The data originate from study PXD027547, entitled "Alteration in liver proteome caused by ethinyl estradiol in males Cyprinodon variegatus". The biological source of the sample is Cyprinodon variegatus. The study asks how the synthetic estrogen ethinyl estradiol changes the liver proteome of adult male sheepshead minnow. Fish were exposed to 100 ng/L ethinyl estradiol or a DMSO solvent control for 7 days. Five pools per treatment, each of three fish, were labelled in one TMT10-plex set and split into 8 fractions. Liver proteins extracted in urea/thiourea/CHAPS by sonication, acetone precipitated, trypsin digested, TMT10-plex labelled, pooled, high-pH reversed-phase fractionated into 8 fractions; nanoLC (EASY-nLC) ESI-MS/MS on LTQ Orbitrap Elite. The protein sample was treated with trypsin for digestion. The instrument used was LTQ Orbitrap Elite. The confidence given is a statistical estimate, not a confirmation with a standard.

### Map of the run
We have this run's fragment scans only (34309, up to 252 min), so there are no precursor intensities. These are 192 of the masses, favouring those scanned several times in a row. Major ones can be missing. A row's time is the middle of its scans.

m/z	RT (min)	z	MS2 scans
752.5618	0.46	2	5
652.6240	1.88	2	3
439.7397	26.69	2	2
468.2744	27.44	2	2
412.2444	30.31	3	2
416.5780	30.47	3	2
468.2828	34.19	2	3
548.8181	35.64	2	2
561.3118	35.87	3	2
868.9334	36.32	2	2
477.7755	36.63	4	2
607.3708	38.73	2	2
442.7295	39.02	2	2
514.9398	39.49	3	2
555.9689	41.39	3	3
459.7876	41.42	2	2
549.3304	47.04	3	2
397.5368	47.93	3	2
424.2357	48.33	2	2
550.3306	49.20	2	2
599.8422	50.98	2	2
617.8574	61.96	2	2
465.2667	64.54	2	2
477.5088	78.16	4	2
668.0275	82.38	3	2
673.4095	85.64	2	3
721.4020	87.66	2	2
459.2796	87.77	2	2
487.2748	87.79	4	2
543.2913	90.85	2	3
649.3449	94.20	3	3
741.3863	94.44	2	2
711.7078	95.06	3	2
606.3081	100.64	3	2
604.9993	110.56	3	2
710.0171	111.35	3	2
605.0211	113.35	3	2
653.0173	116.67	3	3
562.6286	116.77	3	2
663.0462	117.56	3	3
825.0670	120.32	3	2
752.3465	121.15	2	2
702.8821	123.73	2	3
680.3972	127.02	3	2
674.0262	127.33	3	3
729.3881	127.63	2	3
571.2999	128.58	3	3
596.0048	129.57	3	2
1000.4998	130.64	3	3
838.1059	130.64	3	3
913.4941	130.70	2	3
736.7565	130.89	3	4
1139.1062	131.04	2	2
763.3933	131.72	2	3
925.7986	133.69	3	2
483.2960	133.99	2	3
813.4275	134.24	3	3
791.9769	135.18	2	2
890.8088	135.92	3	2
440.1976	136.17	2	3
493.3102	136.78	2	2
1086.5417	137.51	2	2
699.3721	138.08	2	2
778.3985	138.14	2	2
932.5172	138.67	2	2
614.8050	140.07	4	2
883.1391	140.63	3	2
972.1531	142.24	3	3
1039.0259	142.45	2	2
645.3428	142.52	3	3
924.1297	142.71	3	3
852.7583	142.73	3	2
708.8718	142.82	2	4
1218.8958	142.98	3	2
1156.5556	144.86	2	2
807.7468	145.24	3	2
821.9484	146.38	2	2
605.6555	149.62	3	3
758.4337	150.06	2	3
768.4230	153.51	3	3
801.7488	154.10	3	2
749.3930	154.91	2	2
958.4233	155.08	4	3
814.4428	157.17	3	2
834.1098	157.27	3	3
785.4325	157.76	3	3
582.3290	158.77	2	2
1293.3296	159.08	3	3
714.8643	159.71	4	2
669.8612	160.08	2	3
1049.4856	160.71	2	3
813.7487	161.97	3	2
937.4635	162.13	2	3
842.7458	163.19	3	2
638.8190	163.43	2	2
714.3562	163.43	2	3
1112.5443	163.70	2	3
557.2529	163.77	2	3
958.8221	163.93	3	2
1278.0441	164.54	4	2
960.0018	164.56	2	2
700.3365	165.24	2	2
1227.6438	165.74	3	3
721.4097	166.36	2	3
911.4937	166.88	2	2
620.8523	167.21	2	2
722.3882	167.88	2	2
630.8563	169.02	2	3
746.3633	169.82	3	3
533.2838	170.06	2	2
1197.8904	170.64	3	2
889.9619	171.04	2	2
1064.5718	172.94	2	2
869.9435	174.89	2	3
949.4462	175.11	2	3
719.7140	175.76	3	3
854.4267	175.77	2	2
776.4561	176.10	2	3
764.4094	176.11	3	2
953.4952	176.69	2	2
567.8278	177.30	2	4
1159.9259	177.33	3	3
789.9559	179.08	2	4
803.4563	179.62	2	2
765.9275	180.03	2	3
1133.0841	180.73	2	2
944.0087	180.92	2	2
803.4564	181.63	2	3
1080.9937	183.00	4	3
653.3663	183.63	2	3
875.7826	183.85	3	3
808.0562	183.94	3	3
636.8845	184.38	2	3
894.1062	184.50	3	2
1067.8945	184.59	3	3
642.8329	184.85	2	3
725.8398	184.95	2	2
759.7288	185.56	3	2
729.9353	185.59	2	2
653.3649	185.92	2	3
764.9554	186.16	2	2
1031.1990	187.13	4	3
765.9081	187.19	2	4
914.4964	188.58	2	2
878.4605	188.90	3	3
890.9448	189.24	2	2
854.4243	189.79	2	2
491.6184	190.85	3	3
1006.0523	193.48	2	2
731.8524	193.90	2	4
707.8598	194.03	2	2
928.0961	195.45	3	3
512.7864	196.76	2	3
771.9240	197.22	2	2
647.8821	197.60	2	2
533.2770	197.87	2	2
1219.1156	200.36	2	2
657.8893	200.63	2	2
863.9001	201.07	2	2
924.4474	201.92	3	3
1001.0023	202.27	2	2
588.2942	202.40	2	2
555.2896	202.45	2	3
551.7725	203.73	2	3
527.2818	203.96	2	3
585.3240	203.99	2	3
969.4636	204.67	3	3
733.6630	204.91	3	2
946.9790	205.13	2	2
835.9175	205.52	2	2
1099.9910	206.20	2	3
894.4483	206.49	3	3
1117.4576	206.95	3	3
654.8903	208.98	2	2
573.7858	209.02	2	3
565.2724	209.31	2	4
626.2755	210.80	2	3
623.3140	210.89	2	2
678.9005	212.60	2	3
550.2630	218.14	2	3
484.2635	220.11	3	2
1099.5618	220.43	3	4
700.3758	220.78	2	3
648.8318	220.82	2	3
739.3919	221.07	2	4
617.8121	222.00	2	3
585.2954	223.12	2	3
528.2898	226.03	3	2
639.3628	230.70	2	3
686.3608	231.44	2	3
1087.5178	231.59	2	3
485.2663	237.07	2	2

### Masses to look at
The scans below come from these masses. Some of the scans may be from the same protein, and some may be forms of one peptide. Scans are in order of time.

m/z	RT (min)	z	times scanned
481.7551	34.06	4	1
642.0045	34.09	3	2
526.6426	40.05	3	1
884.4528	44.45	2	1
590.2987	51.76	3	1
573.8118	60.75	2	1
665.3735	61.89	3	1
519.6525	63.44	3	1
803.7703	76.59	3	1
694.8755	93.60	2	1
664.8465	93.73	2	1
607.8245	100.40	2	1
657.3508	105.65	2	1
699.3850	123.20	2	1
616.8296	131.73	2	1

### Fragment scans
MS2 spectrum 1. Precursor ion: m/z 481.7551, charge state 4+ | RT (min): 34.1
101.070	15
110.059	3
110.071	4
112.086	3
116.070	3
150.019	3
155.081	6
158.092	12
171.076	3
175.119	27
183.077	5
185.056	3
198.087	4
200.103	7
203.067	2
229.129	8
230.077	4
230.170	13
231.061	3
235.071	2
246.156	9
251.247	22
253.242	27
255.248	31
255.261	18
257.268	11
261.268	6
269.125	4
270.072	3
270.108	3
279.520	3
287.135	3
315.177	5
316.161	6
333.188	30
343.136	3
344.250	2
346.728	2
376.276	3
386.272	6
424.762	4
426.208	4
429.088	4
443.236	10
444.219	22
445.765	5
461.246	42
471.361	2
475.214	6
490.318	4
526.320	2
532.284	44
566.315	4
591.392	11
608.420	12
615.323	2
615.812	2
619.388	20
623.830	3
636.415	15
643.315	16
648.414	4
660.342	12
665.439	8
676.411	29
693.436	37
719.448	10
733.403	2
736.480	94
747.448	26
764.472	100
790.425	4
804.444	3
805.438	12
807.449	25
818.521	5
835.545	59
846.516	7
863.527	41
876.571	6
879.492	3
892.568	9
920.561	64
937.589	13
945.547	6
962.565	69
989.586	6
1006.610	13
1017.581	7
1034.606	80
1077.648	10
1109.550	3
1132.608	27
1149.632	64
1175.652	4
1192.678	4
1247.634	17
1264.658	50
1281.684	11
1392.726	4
Marked peaks: 175.119 is y1, 246.156 is y2, 333.188 is y3, 461.246 is y4, 532.284 is y5, 660.342 is y6, 386.272 is b1, 636.415 is b3, 693.436 is b4, 764.472 is b5, 920.561 is b7, 1034.606 is b8, 1149.632 is b9, 1264.658 is b10, 1392.726 is b11, 158.092 is y1-NH3, 229.129 is y2-NH3, 315.177 is y3-H2O, 316.161 is y3-NH3, 443.236 is y4-H2O, 444.219 is y4-NH3, 643.315 is y6-NH3, 619.388 is b3-NH3, 676.411 is b4-NH3, 747.448 is b5-NH3, 846.516 is b6-NH3, 1017.581 is b8-NH3, 1132.608 is b9-NH3, 566.315 is b9-H2O(2+), 1247.634 is b10-NH3, 623.830 is b10-H2O(2+), 471.361 is a2, 608.420 is a3, 665.439 is a4, 736.480 is a5, 892.568 is a7, 1006.610 is a8, 200.103 is int(QA), 203.067 is int(DD-CO), 230.077 is int(ND), 231.061 is int(DD), 269.125 is int(AQS-H2O), 287.135 is int(AQS), 101.070 is immonium Q, 110.071 is immonium H, 112.086 is immonium R-NH3, 230.170 is whole tag
Proposed peptides:
- [TMT6plex]-RLHGAVGNDDQAQSAR, probability 99%
From: Apolipoprotein A-II (A0A3Q2DAA4)

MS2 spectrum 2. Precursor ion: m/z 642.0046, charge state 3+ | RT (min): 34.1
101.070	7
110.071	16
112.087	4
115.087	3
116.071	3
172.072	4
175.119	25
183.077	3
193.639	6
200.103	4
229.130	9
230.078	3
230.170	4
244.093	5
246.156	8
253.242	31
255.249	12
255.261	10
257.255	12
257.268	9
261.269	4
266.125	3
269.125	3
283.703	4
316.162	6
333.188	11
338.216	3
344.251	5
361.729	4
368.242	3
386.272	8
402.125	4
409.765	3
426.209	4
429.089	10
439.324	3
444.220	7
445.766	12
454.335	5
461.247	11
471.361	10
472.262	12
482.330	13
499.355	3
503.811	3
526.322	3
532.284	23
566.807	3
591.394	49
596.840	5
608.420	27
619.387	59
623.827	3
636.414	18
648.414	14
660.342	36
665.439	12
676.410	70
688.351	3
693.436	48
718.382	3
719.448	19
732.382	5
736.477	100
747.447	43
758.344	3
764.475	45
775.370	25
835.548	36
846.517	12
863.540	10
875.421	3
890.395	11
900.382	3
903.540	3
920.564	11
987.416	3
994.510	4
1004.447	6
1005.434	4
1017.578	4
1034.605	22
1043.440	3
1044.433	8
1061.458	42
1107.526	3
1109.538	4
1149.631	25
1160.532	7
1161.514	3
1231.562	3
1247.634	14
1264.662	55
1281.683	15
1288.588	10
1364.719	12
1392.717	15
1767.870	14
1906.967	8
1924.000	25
The same neutral mass as scan 1, in a different charge state and at about the same time. Recurring here: scan 1's b10, b11, y1, y2, y3, y4, y5 and y6.
Marked peaks: 175.119 is y1, 246.156 is y2, 333.188 is y3, 461.247 is y4, 532.284 is y5, 660.342 is y6, 775.370 is y7, 890.395 is y8, 1004.447 is y9, 1061.458 is y10, 1160.532 is y11, 1231.562 is y12, 1288.588 is y13, 386.272 is b1, 193.639 is b1(2+), 499.355 is b2, 636.414 is b3, 693.436 is b4, 764.475 is b5, 863.540 is b6, 920.564 is b7, 1034.605 is b8, 1149.631 is b9, 1264.662 is b10, 1392.717 is b11, 732.382 is b12(2+), 229.130 is y2-NH3, 316.162 is y3-NH3, 444.220 is y4-NH3, 758.344 is y7-NH3, 987.416 is y9-NH3, 1044.433 is y10-NH3, 482.330 is b2-NH3, 619.387 is b3-NH3, 676.410 is b4-NH3, 338.216 is b4-H2O(2+), 747.447 is b5-NH3, 846.517 is b6-NH3, 903.540 is b7-NH3, 1017.578 is b8-NH3, 566.807 is b9-NH3(2+), 1247.634 is b10-NH3, 623.827 is b10-H2O(2+), 688.351 is b11-NH3(2+), 471.361 is a2, 608.420 is a3, 665.439 is a4, 736.477 is a5, 835.548 is a6, 1364.719 is a11, 1924.000 is precursor, 172.072 is int(GN), 200.103 is int(QA), 230.078 is int(ND), 244.093 is int(DQ), 266.125 is int(HGA), 402.125 is int(GNDD), 101.070 is immonium Q, 110.071 is immonium H, 112.087 is immonium R-NH3, 230.170 is whole tag
Proposed peptides:
- [TMT6plex]-RLHGAVGNDDQAQSAR, probability 99%
From: Apolipoprotein A-II (A0A3Q2DAA4)

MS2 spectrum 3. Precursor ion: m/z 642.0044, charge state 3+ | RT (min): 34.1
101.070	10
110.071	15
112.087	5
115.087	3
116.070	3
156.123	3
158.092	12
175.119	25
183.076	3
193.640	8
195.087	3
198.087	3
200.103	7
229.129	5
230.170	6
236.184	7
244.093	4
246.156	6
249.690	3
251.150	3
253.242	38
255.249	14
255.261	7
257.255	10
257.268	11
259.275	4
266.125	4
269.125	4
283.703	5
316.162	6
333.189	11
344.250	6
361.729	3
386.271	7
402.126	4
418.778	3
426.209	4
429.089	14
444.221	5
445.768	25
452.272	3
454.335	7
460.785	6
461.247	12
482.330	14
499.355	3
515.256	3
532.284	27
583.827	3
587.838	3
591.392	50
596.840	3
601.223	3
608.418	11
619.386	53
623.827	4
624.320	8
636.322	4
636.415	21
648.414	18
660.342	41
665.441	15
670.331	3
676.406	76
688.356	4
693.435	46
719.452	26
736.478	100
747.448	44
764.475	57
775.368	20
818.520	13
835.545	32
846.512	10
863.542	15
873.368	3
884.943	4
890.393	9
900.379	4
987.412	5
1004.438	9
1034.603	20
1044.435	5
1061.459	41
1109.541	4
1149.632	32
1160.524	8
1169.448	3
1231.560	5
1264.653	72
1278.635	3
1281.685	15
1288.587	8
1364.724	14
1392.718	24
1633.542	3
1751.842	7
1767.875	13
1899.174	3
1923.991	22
The same neutral mass as scan 1, at another charge and at about the same time. The peaks in common include scan 1's b10, b11, y1, y2, y3, y4, y5 and y6.
Marked peaks: 175.119 is y1, 246.156 is y2, 333.189 is y3, 461.247 is y4, 532.284 is y5, 660.342 is y6, 775.368 is y7, 890.393 is y8, 1004.438 is y9, 1061.459 is y10, 1160.524 is y11, 1231.560 is y12, 1288.587 is y13, 386.271 is b1, 193.640 is b1(2+), 499.355 is b2, 636.415 is b3, 693.435 is b4, 764.475 is b5, 863.542 is b6, 460.785 is b7(2+), 1034.603 is b8, 1149.632 is b9, 1264.653 is b10, 1392.718 is b11, 158.092 is y1-NH3, 229.129 is y2-NH3, 316.162 is y3-NH3, 444.221 is y4-NH3, 515.256 is y5-NH3, 873.368 is y8-NH3, 987.412 is y9-NH3, 1044.435 is y10-NH3, 482.330 is b2-NH3, 619.386 is b3-NH3, 676.406 is b4-NH3, 747.448 is b5-NH3, 846.512 is b6-NH3, 452.272 is b7-NH3(2+), 623.827 is b10-H2O(2+), 624.320 is b10-NH3(2+), 688.356 is b11-NH3(2+), 608.418 is a3, 665.441 is a4, 736.478 is a5, 835.545 is a6, 1364.724 is a11, 636.322 is precursor-NH3(3+), 1923.991 is precursor, 195.087 is int(HG), 200.103 is int(QA), 244.093 is int(DQ), 251.150 is int(LH), 266.125 is int(HGA), 402.126 is int(GNDD), 101.070 is immonium Q, 110.071 is immonium H, 112.087 is immonium R-NH3, 230.170 is whole tag
Proposed peptides:
- [TMT6plex]-RLHGAVGNDDQAQSAR, probability 99%
From: Apolipoprotein A-II (A0A3Q2DAA4)

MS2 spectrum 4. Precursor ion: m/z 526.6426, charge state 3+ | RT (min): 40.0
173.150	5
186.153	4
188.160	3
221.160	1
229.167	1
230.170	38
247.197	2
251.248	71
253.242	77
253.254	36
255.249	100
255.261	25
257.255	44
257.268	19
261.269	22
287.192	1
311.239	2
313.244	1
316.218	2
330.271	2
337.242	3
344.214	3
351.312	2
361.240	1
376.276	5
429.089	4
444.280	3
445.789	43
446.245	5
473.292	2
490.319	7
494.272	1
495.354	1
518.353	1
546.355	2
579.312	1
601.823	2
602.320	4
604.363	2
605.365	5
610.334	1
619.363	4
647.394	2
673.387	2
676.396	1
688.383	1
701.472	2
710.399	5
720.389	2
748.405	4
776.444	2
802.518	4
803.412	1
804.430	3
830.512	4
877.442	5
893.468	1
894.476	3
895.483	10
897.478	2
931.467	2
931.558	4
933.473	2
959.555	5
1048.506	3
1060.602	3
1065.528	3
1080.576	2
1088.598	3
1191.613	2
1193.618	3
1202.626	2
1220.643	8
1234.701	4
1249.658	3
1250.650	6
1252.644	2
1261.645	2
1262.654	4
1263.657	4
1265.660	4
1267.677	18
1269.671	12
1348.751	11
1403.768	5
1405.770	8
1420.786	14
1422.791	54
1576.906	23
Marked peaks: 376.276 is y1, 490.319 is y2, 619.363 is y3, 748.405 is y4, 877.442 is y5, 1234.701 is y6, 344.214 is b1, 701.472 is b2, 830.512 is b3, 959.555 is b4, 1088.598 is b5, 1202.626 is b6, 601.823 is b6(2+), 473.292 is y2-NH3, 316.218 is a1, 802.518 is a3, 931.558 is a4, 1060.602 is a5, 230.170 is whole tag
Proposed peptides:
- [TMT6plex]-NK[TMT6plex]EEENK[TMT6plex], probability 85%
From: Solute carrier organic anion transporter family member (A0A3Q2DKZ7)

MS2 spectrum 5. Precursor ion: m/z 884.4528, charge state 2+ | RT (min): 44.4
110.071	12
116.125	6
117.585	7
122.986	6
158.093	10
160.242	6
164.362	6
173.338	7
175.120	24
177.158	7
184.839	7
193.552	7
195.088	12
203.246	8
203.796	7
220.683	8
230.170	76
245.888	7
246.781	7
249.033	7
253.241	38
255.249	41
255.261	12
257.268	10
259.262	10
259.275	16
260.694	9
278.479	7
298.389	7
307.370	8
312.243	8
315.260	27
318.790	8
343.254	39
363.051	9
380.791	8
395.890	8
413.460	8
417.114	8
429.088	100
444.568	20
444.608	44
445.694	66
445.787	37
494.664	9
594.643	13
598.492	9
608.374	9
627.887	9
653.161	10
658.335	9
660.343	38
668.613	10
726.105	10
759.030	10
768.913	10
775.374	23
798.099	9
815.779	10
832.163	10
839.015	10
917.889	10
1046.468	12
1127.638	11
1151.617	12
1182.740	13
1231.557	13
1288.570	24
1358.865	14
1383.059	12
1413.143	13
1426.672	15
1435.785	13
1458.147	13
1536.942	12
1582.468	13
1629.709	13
Compared with scan 1, this peptide measures about 156.10 Da lighter. Shared peaks include scan 1's y1 and y6. Moved by the same mass: that scan's b5 to 608.374 (b4 here).
Marked peaks: 175.120 is y1, 660.343 is y6, 775.374 is y7, 445.694 is y8(2+), 1231.557 is y12, 1288.570 is y13, 343.254 is b1, 608.374 is b4, 158.093 is y1-NH3, 315.260 is a1, 110.071 is immonium H, 230.170 is whole tag
Proposed peptides:
- [TMT6plex]-LHGAVGNDDQAQSAR, probability 99%
From: Apolipoprotein A-II (A0A3Q2DAA4)

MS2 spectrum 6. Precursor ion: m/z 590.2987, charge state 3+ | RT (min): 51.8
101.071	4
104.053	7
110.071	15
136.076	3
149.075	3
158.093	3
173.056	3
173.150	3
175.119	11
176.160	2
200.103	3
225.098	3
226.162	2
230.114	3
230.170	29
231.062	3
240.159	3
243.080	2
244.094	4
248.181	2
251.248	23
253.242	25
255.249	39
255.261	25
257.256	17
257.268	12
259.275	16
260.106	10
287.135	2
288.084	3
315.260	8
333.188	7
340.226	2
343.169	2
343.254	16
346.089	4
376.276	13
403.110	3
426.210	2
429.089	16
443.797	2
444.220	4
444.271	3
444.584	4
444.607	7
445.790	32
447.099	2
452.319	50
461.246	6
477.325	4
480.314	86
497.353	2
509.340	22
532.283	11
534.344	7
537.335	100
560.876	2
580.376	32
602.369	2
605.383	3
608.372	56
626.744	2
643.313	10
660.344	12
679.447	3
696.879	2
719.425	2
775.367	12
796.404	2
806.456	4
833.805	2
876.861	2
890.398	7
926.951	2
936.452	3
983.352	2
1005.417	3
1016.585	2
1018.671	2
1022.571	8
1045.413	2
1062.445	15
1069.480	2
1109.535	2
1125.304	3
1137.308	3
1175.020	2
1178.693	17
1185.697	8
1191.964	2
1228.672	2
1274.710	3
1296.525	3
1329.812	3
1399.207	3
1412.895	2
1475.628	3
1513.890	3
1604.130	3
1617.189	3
Compared with scan 5, the neutral mass is about 0.98 Da heavier. Shared peaks include scan 5's b1, b4, y1, y6 and y7.
Marked peaks: 175.119 is y1, 333.188 is y3, 461.246 is y4, 532.283 is y5, 660.344 is y6, 775.367 is y7, 890.398 is y8, 1005.417 is y9, 1062.445 is y10, 343.254 is b1, 480.314 is b2, 537.335 is b3, 608.372 is b4, 1109.535 is b9, 158.093 is y1-NH3, 444.220 is y4-NH3, 643.313 is y6-NH3, 1045.413 is y10-NH3, 315.260 is a1, 452.319 is a2, 509.340 is a3, 580.376 is a4, 173.056 is int(GN[Deamidated]), 200.103 is int(QA), 231.062 is int(N[Deamidated]D), 244.094 is int(DQ), 287.135 is int(AQS), 288.084 is int(GN[Deamidated]D), 346.089 is int(N[Deamidated]DD), 403.110 is int(GN[Deamidated]DD), 101.071 is immonium Q, 110.071 is immonium H, 230.170 is whole tag
Proposed peptides:
- [TMT6plex]-LHGAVGN[Deamidated]DDQAQSAR, probability 99%
From: Apolipoprotein A-II (A0A3Q2DAA4)

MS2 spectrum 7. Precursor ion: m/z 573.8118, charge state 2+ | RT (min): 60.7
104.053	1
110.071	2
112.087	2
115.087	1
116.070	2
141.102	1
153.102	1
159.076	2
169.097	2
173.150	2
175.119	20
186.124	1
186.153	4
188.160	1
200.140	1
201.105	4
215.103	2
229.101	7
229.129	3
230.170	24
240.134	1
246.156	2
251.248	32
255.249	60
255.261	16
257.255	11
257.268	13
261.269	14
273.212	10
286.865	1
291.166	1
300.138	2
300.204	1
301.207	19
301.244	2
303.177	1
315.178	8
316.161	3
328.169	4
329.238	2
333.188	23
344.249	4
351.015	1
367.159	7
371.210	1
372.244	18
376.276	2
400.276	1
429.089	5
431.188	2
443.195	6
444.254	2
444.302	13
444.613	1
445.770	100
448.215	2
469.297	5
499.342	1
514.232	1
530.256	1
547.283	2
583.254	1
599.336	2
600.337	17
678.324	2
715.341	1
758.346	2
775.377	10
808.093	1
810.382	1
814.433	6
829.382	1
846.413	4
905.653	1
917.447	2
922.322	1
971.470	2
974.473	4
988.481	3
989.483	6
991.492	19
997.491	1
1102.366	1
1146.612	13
Marked peaks: 175.119 is y1, 246.156 is y2, 333.188 is y3, 448.215 is y4, 547.283 is y5, 678.324 is y6, 775.377 is y7, 846.413 is y8, 301.207 is b1, 372.244 is b2, 469.297 is b3, 600.337 is b4, 814.433 is b6, 229.129 is y2-NH3, 315.178 is y3-H2O, 316.161 is y3-NH3, 431.188 is y4-NH3, 530.256 is y5-NH3, 758.346 is y7-NH3, 829.382 is y8-NH3, 273.212 is a1, 344.249 is a2, 1146.612 is precursor, 300.138 is int(APM), 328.169 is int(PMV), 443.195 is int(PMVD), 104.053 is immonium M, 112.087 is immonium R-NH3, 230.170 is whole tag
Proposed peptides:
- [TMT6plex]-AAPMVDSAR, probability 99%
From: Apolipoprotein A-II (A0A3Q2DAA4)

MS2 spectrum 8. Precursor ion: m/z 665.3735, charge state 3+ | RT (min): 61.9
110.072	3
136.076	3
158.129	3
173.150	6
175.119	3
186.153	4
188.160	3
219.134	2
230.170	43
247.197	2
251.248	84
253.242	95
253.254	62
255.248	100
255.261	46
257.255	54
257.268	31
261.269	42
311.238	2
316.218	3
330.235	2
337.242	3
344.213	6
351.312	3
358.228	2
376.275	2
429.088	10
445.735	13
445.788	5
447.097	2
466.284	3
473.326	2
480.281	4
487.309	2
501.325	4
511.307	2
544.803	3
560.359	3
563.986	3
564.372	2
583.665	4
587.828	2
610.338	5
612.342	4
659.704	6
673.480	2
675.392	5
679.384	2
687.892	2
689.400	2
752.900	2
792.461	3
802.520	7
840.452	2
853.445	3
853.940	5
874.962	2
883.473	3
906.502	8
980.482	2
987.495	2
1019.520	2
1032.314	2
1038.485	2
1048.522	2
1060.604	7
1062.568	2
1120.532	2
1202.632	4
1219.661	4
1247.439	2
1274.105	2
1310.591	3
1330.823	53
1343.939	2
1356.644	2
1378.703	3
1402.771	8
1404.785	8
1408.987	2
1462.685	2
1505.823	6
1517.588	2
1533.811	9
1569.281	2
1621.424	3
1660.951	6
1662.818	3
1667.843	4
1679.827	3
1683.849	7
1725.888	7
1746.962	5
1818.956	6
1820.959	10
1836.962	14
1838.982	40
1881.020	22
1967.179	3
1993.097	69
Compared with scan 4, the neutral mass is about 416.19 Da heavier. Recurring here: that scan's b1 and b6. Moved by the same mass: that scan's y1 to 792.461 (y5 here), y2 to 906.502 (y6 here).
Marked peaks: 219.134 is y2, 792.461 is y5, 906.502 is y6, 344.213 is b1, 480.281 is b4(2+), 544.803 is b5(2+), 1202.632 is b6, 316.218 is a1, 673.480 is a2, 802.520 is a3, 230.170 is whole tag
Proposed peptides:
- [TMT6plex]-NK[TMT6plex]EEENK[TMT6plex]ESSI, probability 90%
From: Solute carrier organic anion transporter family member (A0A3Q2DKZ7)

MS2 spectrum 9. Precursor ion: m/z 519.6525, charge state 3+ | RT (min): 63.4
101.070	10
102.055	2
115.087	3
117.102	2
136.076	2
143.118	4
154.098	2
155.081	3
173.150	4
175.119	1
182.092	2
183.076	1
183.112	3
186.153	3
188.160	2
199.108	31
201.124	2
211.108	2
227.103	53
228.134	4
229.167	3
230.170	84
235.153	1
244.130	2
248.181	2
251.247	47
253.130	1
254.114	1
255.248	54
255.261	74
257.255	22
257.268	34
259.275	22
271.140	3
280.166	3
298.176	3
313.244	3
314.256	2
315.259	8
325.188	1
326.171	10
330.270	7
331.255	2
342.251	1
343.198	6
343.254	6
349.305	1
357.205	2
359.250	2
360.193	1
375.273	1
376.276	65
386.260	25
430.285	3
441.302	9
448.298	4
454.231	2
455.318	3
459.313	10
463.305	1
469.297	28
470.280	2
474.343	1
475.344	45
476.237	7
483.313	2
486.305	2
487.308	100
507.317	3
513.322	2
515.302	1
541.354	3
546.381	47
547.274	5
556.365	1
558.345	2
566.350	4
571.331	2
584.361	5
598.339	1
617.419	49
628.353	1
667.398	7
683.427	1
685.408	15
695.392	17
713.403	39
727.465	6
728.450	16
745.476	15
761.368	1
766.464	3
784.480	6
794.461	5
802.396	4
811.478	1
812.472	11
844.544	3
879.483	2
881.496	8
Marked peaks: 376.276 is y1, 475.344 is y2, 546.381 is y3, 617.419 is y4, 745.476 is y5, 844.544 is y6, 487.308 is b2, 584.361 is b3, 713.403 is b4, 357.205 is b4(2+), 812.472 is b5, 359.250 is y1-NH3, 728.450 is y5-NH3, 469.297 is b2-H2O, 470.280 is b2-NH3, 235.153 is b2-H2O(2+), 566.350 is b3-H2O, 695.392 is b4-H2O, 794.461 is b5-H2O, 102.055 is a1, 459.313 is a2, 556.365 is a3, 685.408 is a4, 784.480 is a5, 199.108 is int(PE-CO), 227.103 is int(PE), 228.134 is int(VQ), 271.140 is int(QAA), 326.171 is int(PEV), 454.231 is int(PEVQ), 455.318 is int(K[TMT6plex]P), 683.427 is int(K[TMT6plex]PEV), 101.070 is immonium Q, 230.170 is whole tag
Proposed peptides:
- EK[TMT6plex]PEVQAAVK[TMT6plex], probability 99%
From: Apolipoprotein A-II (A0A3Q2DAA4)

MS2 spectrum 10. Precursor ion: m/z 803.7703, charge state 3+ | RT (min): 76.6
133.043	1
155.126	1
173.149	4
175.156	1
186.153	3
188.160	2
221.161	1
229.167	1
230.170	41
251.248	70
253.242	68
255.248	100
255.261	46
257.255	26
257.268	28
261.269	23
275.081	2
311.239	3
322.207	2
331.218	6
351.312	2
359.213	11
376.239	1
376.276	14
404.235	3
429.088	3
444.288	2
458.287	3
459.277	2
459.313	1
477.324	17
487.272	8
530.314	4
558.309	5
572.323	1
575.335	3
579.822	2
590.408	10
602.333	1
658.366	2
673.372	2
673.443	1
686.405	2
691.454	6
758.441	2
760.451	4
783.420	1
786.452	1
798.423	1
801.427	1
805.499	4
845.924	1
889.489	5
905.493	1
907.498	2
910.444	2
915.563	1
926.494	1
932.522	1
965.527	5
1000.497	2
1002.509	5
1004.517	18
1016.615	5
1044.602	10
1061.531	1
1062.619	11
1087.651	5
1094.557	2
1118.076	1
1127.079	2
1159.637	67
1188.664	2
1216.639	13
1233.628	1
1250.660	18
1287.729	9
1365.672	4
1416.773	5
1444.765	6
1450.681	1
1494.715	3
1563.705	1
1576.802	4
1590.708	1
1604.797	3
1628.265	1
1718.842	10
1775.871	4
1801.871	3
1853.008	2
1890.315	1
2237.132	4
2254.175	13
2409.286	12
Marked peaks: 376.276 is y1, 477.324 is y2, 590.408 is y3, 691.454 is y4, 805.499 is y5, 965.527 is y6, 1094.557 is y7, 1250.660 is y9, 1365.672 is y10, 1494.715 is y11, 926.494 is y12(2+), 359.213 is b1, 487.272 is b2, 558.309 is b3, 915.563 is b4, 458.287 is b4(2+), 1044.602 is b5, 1159.637 is b6, 1216.639 is b7, 658.366 is b8(2+), 1444.765 is b9, 1604.797 is b10, 1718.842 is b11, 910.444 is b12(2+), 459.313 is y2-H2O, 673.443 is y4-H2O, 1233.628 is y9-NH3, 1801.871 is b12-H2O, 331.218 is a1, 459.277 is a2, 530.314 is a3, 1016.615 is a5, 1188.664 is a7, 1416.773 is a9, 1576.802 is a10, 2409.286 is precursor, 602.333 is int(K[TMT6plex]EN[Deamidated]), 673.372 is int(AK[TMT6plex]EN[Deamidated]), 686.405 is int(QAK[TMT6plex]E), 133.043 is immonium C(cam), 230.170 is whole tag
Proposed peptides:
- [TMT6plex]-EQAK[TMT6plex]EN[Deamidated]GVEC[Carbamidomethyl]NTLTK[TMT6plex], probability 99%
From: Solute carrier organic anion transporter family member (A0A3Q2DKZ7)

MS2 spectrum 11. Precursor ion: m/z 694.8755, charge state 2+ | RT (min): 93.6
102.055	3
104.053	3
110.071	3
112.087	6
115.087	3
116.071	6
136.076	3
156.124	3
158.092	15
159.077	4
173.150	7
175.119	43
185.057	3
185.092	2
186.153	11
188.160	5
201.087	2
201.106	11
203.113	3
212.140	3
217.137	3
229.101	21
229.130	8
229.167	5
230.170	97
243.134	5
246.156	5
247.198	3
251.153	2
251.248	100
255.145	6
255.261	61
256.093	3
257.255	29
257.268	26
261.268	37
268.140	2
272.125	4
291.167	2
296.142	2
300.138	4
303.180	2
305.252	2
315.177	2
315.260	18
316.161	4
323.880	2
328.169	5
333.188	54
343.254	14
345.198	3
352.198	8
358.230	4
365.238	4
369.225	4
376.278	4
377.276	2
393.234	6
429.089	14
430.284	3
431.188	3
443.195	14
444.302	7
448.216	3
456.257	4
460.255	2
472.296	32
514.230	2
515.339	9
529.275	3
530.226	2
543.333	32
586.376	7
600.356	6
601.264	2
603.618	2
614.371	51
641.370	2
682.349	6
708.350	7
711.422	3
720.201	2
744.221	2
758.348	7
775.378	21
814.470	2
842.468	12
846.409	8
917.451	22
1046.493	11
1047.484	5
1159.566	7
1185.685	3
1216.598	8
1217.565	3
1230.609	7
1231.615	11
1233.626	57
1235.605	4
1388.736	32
Against scan 7, the neutral mass is about 242.13 Da heavier. The peaks in common include scan 7's y1, y2, y3, y4, y7 and y8. Shifted by that mass: that scan's b1 to 543.333 (b3 here), b2 to 614.371 (b4 here), b3 to 711.422 (b5 here), b4 to 842.468 (b6 here).
Marked peaks: 175.119 is y1, 246.156 is y2, 333.188 is y3, 448.216 is y4, 775.378 is y7, 846.409 is y8, 917.451 is y9, 1046.493 is y10, 343.254 is b1, 472.296 is b2, 543.333 is b3, 614.371 is b4, 711.422 is b5, 842.468 is b6, 158.092 is y1-NH3, 229.130 is y2-NH3, 315.177 is y3-H2O, 316.161 is y3-NH3, 431.188 is y4-NH3, 529.275 is y5-H2O, 758.348 is y7-NH3, 315.260 is a1, 444.302 is a2, 515.339 is a3, 586.376 is a4, 814.470 is a6, 1388.736 is precursor, 272.125 is int(EAA), 300.138 is int(APM), 328.169 is int(PMV), 443.195 is int(PMVD), 530.226 is int(PMVDS), 601.264 is int(PMVDSA), 102.055 is immonium E, 104.053 is immonium M, 112.087 is immonium R-NH3, 230.170 is whole tag
Proposed peptides:
- [TMT6plex]-LEAAPMVDSAR, probability 99%
From: Apolipoprotein A-II (A0A3Q2DAA4)

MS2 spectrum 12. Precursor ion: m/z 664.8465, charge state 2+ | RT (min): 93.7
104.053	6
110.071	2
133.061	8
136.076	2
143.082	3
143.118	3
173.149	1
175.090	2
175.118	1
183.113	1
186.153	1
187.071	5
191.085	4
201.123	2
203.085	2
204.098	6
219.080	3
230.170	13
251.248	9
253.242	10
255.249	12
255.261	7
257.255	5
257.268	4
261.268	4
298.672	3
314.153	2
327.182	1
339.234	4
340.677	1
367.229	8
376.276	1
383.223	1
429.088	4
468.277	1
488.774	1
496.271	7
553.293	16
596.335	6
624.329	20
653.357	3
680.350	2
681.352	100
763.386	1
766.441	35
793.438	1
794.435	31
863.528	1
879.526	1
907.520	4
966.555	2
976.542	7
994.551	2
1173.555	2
Marked peaks: 133.061 is y1, 204.098 is y2, 367.229 is b1, 496.271 is b2, 553.293 is b3, 624.329 is b4, 681.352 is b5, 794.435 is b6, 907.520 is b7, 994.551 is b8, 187.071 is y2-NH3, 976.542 is b8-H2O, 488.774 is b8-H2O(2+), 339.234 is a1, 468.277 is a2, 596.335 is a4, 653.357 is a5, 766.441 is a6, 879.526 is a7, 966.555 is a8, 175.090 is int(MA-CO), 183.113 is int(LS-H2O), 191.085 is int(SM-CO), 201.123 is int(LS), 203.085 is int(MA), 219.080 is int(SM), 104.053 is immonium M, 110.071 is immonium H, 230.170 is whole tag
Proposed peptides:
- [TMT6plex]-HEGAGILSMAN, probability 99%
From: Peptidyl-prolyl cis-trans isomerase (A0A3Q2CMC8)

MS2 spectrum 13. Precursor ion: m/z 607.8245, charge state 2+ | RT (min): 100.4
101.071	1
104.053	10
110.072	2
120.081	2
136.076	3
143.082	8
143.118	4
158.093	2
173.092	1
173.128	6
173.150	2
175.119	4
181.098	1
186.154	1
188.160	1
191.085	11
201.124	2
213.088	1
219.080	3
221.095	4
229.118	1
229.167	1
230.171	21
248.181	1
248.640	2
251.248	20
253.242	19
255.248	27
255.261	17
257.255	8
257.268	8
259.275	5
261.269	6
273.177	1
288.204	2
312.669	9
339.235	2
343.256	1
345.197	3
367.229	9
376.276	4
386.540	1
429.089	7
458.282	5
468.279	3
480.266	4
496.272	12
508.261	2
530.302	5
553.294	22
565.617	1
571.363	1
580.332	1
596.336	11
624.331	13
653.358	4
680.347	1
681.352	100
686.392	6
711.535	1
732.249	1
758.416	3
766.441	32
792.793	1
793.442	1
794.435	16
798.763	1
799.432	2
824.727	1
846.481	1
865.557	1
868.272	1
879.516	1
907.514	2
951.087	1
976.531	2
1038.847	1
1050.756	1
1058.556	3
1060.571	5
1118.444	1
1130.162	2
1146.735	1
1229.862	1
Relative to scan 12, the neutral mass is about 114.04 Da lighter. Shared peaks include scan 12's b1, b2, b3, b4, b5, b6 and b7.
Marked peaks: 221.095 is y2, 367.229 is b1, 496.272 is b2, 553.294 is b3, 624.331 is b4, 681.352 is b5, 794.435 is b6, 907.514 is b7, 339.235 is a1, 468.279 is a2, 596.336 is a4, 653.358 is a5, 766.441 is a6, 104.053 is immonium M, 110.072 is immonium H, 230.171 is whole tag
Proposed peptides:
- [TMT6plex]-HEGAGILSMA, probability 99%
From: Peptidyl-prolyl cis-trans isomerase (A0A3Q2CMC8)

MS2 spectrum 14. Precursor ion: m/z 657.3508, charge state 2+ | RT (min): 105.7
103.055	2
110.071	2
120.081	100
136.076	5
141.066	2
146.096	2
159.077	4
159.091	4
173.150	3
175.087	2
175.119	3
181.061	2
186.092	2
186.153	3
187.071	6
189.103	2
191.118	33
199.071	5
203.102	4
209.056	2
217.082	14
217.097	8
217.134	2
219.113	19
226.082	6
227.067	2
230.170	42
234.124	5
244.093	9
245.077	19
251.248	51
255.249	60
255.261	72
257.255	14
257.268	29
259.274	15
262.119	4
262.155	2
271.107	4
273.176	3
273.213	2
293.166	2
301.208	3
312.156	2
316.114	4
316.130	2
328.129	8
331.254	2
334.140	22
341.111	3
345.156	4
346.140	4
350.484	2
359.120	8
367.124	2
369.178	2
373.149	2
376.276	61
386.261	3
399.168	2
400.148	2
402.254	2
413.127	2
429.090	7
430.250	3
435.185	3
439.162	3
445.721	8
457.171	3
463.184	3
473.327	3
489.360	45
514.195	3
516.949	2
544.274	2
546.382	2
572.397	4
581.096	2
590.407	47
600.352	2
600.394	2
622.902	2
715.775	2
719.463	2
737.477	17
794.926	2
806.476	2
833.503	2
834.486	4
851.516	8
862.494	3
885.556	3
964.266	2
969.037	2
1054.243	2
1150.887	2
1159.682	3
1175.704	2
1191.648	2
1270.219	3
Marked peaks: 376.276 is y1, 489.360 is y2, 590.407 is y3, 737.477 is y4, 851.516 is y5, 219.113 is b2, 334.140 is b3, 463.184 is b4, 572.397 is y3-H2O, 719.463 is y4-H2O, 833.503 is y5-H2O, 834.486 is y5-NH3, 316.130 is b3-H2O, 191.118 is a2, 435.185 is a4, 159.077 is int(AD-CO), 187.071 is int(AD), 217.082 is int(DE-CO), 226.082 is int(EN-H2O), 227.067 is int(DE-H2O), 234.124 is int(NF-CO), 244.093 is int(EN), 245.077 is int(DE), 262.119 is int(NF), 316.114 is int(ADE), 341.111 is int(DEN-H2O), 359.120 is int(DEN), 120.081 is immonium F, 230.170 is whole tag
Proposed peptides:
- FADENFTLK[TMT6plex], probability 99%
From: Peptidyl-prolyl cis-trans isomerase (A0A3Q2CMC8)

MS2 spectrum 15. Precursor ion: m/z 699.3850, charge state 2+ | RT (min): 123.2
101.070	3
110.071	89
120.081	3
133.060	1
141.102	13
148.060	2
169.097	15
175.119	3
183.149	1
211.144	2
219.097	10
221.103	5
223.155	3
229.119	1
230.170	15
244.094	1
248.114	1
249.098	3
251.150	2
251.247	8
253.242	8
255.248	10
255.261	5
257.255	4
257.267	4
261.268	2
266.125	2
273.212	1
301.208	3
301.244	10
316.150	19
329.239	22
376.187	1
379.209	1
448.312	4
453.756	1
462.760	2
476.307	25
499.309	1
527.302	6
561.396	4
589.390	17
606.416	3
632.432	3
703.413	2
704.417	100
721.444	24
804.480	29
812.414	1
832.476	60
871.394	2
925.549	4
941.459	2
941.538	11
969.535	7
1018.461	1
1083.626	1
Marked peaks: 148.060 is y1, 219.097 is y2, 316.150 is y3, 329.239 is b1, 476.307 is b2, 589.390 is b3, 704.417 is b4, 832.476 is b5, 969.535 is b6, 301.244 is a1, 448.312 is a2, 561.396 is a3, 804.480 is a5, 941.538 is a6, 141.102 is int(PA-CO), 169.097 is int(PA), 183.149 is int(LP-CO), 211.144 is int(LP), 223.155 is int(HL-CO), 229.119 is int(LD), 244.094 is int(DQ), 251.150 is int(HL), 266.125 is int(QH), 376.187 is int(FLD), 379.209 is int(QHL), 101.070 is immonium Q, 110.071 is immonium H, 120.081 is immonium F, 230.170 is whole tag
Proposed peptides:
- [TMT6plex]-VFLDQHLPAE, probability 99%
From: Apolipoprotein A-II (A0A3Q2DAA4)

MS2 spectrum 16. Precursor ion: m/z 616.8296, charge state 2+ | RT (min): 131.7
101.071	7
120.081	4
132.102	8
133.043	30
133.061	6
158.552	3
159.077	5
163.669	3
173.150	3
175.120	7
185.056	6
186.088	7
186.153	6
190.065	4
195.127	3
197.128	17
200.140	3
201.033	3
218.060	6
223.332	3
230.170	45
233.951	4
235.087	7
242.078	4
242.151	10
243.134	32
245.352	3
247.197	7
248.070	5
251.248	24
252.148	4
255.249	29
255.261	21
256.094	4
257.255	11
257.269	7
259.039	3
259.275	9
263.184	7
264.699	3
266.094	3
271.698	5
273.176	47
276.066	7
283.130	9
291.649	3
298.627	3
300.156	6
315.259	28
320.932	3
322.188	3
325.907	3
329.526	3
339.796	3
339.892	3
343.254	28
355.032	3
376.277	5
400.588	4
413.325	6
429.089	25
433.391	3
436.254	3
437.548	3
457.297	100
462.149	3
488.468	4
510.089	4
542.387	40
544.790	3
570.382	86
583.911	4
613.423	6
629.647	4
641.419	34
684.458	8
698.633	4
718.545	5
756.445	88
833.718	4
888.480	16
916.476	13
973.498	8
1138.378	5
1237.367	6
Marked peaks: 132.102 is y1, 343.254 is b1, 457.297 is b2, 570.382 is b3, 641.419 is b4, 756.445 is b5, 916.476 is b6, 973.498 is b7, 242.151 is y2-H2O, 243.134 is y2-NH3, 300.156 is y3-NH3, 315.259 is a1, 542.387 is a3, 613.423 is a4, 888.480 is a6, 186.088 is int(GQ), 190.065 is int(C[Carbamidomethyl]G-CO), 218.060 is int(C[Carbamidomethyl]G), 248.070 is int(DC[Carbamidomethyl]-CO), 276.066 is int(DC[Carbamidomethyl]), 101.071 is immonium Q, 133.043 is immonium C(cam), 230.170 is whole tag
Proposed peptides:
- [TMT6plex]-INIADC[Carbamidomethyl]GQL, probability 99%
From: Peptidyl-prolyl cis-trans isomerase (A0A3Q2CMC8)

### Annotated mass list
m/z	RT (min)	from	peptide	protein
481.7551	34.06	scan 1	[TMT6plex]-RLHGAVGNDDQAQSAR	Apolipoprotein A-II (A0A3Q2DAA4)
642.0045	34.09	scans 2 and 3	[TMT6plex]-RLHGAVGNDDQAQSAR	Apolipoprotein A-II (A0A3Q2DAA4)
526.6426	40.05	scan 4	[TMT6plex]-NK[TMT6plex]EEENK[TMT6plex]	Solute carrier organic anion transporter family member (A0A3Q2DKZ7)
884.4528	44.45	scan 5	[TMT6plex]-LHGAVGNDDQAQSAR	Apolipoprotein A-II (A0A3Q2DAA4)
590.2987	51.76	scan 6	[TMT6plex]-LHGAVGN[Deamidated]DDQAQSAR	Apolipoprotein A-II (A0A3Q2DAA4)
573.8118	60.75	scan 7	[TMT6plex]-AAPMVDSAR	Apolipoprotein A-II (A0A3Q2DAA4)
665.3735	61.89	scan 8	[TMT6plex]-NK[TMT6plex]EEENK[TMT6plex]ESSI	Solute carrier organic anion transporter family member (A0A3Q2DKZ7)
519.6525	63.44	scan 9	EK[TMT6plex]PEVQAAVK[TMT6plex]	Apolipoprotein A-II (A0A3Q2DAA4)
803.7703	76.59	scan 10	[TMT6plex]-EQAK[TMT6plex]EN[Deamidated]GVEC[Carbamidomethyl]NTLTK[TMT6plex]	Solute carrier organic anion transporter family member (A0A3Q2DKZ7)
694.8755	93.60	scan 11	[TMT6plex]-LEAAPMVDSAR	Apolipoprotein A-II (A0A3Q2DAA4)
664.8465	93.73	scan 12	[TMT6plex]-HEGAGILSMAN	Peptidyl-prolyl cis-trans isomerase (A0A3Q2CMC8)
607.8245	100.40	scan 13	[TMT6plex]-HEGAGILSMA	Peptidyl-prolyl cis-trans isomerase (A0A3Q2CMC8)
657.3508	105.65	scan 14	FADENFTLK[TMT6plex]	Peptidyl-prolyl cis-trans isomerase (A0A3Q2CMC8)
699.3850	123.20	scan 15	[TMT6plex]-VFLDQHLPAE	Apolipoprotein A-II (A0A3Q2DAA4)
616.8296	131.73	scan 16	[TMT6plex]-INIADC[Carbamidomethyl]GQL	Peptidyl-prolyl cis-trans isomerase (A0A3Q2CMC8)

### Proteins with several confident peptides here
- Scans 1, 2, 3, 5, 6, 7, 9, 11 and 15: 6 peptides of Apolipoprotein A-II (A0A3Q2DAA4). These scans cover residues 90-105, 113-122, 129-139 and 167-176 of its 176 residues.
- Scans 4, 8 and 10: 3 peptides of Solute carrier organic anion transporter family member (A0A3Q2DKZ7). These scans cover residues 654-668 and 678-688 of its 688 residues.
- Scans 12, 13, 14 and 16: 4 peptides of Peptidyl-prolyl cis-trans isomerase (A0A3Q2CMC8). These scans cover residues 83-102 and 156-164 of its 164 residues.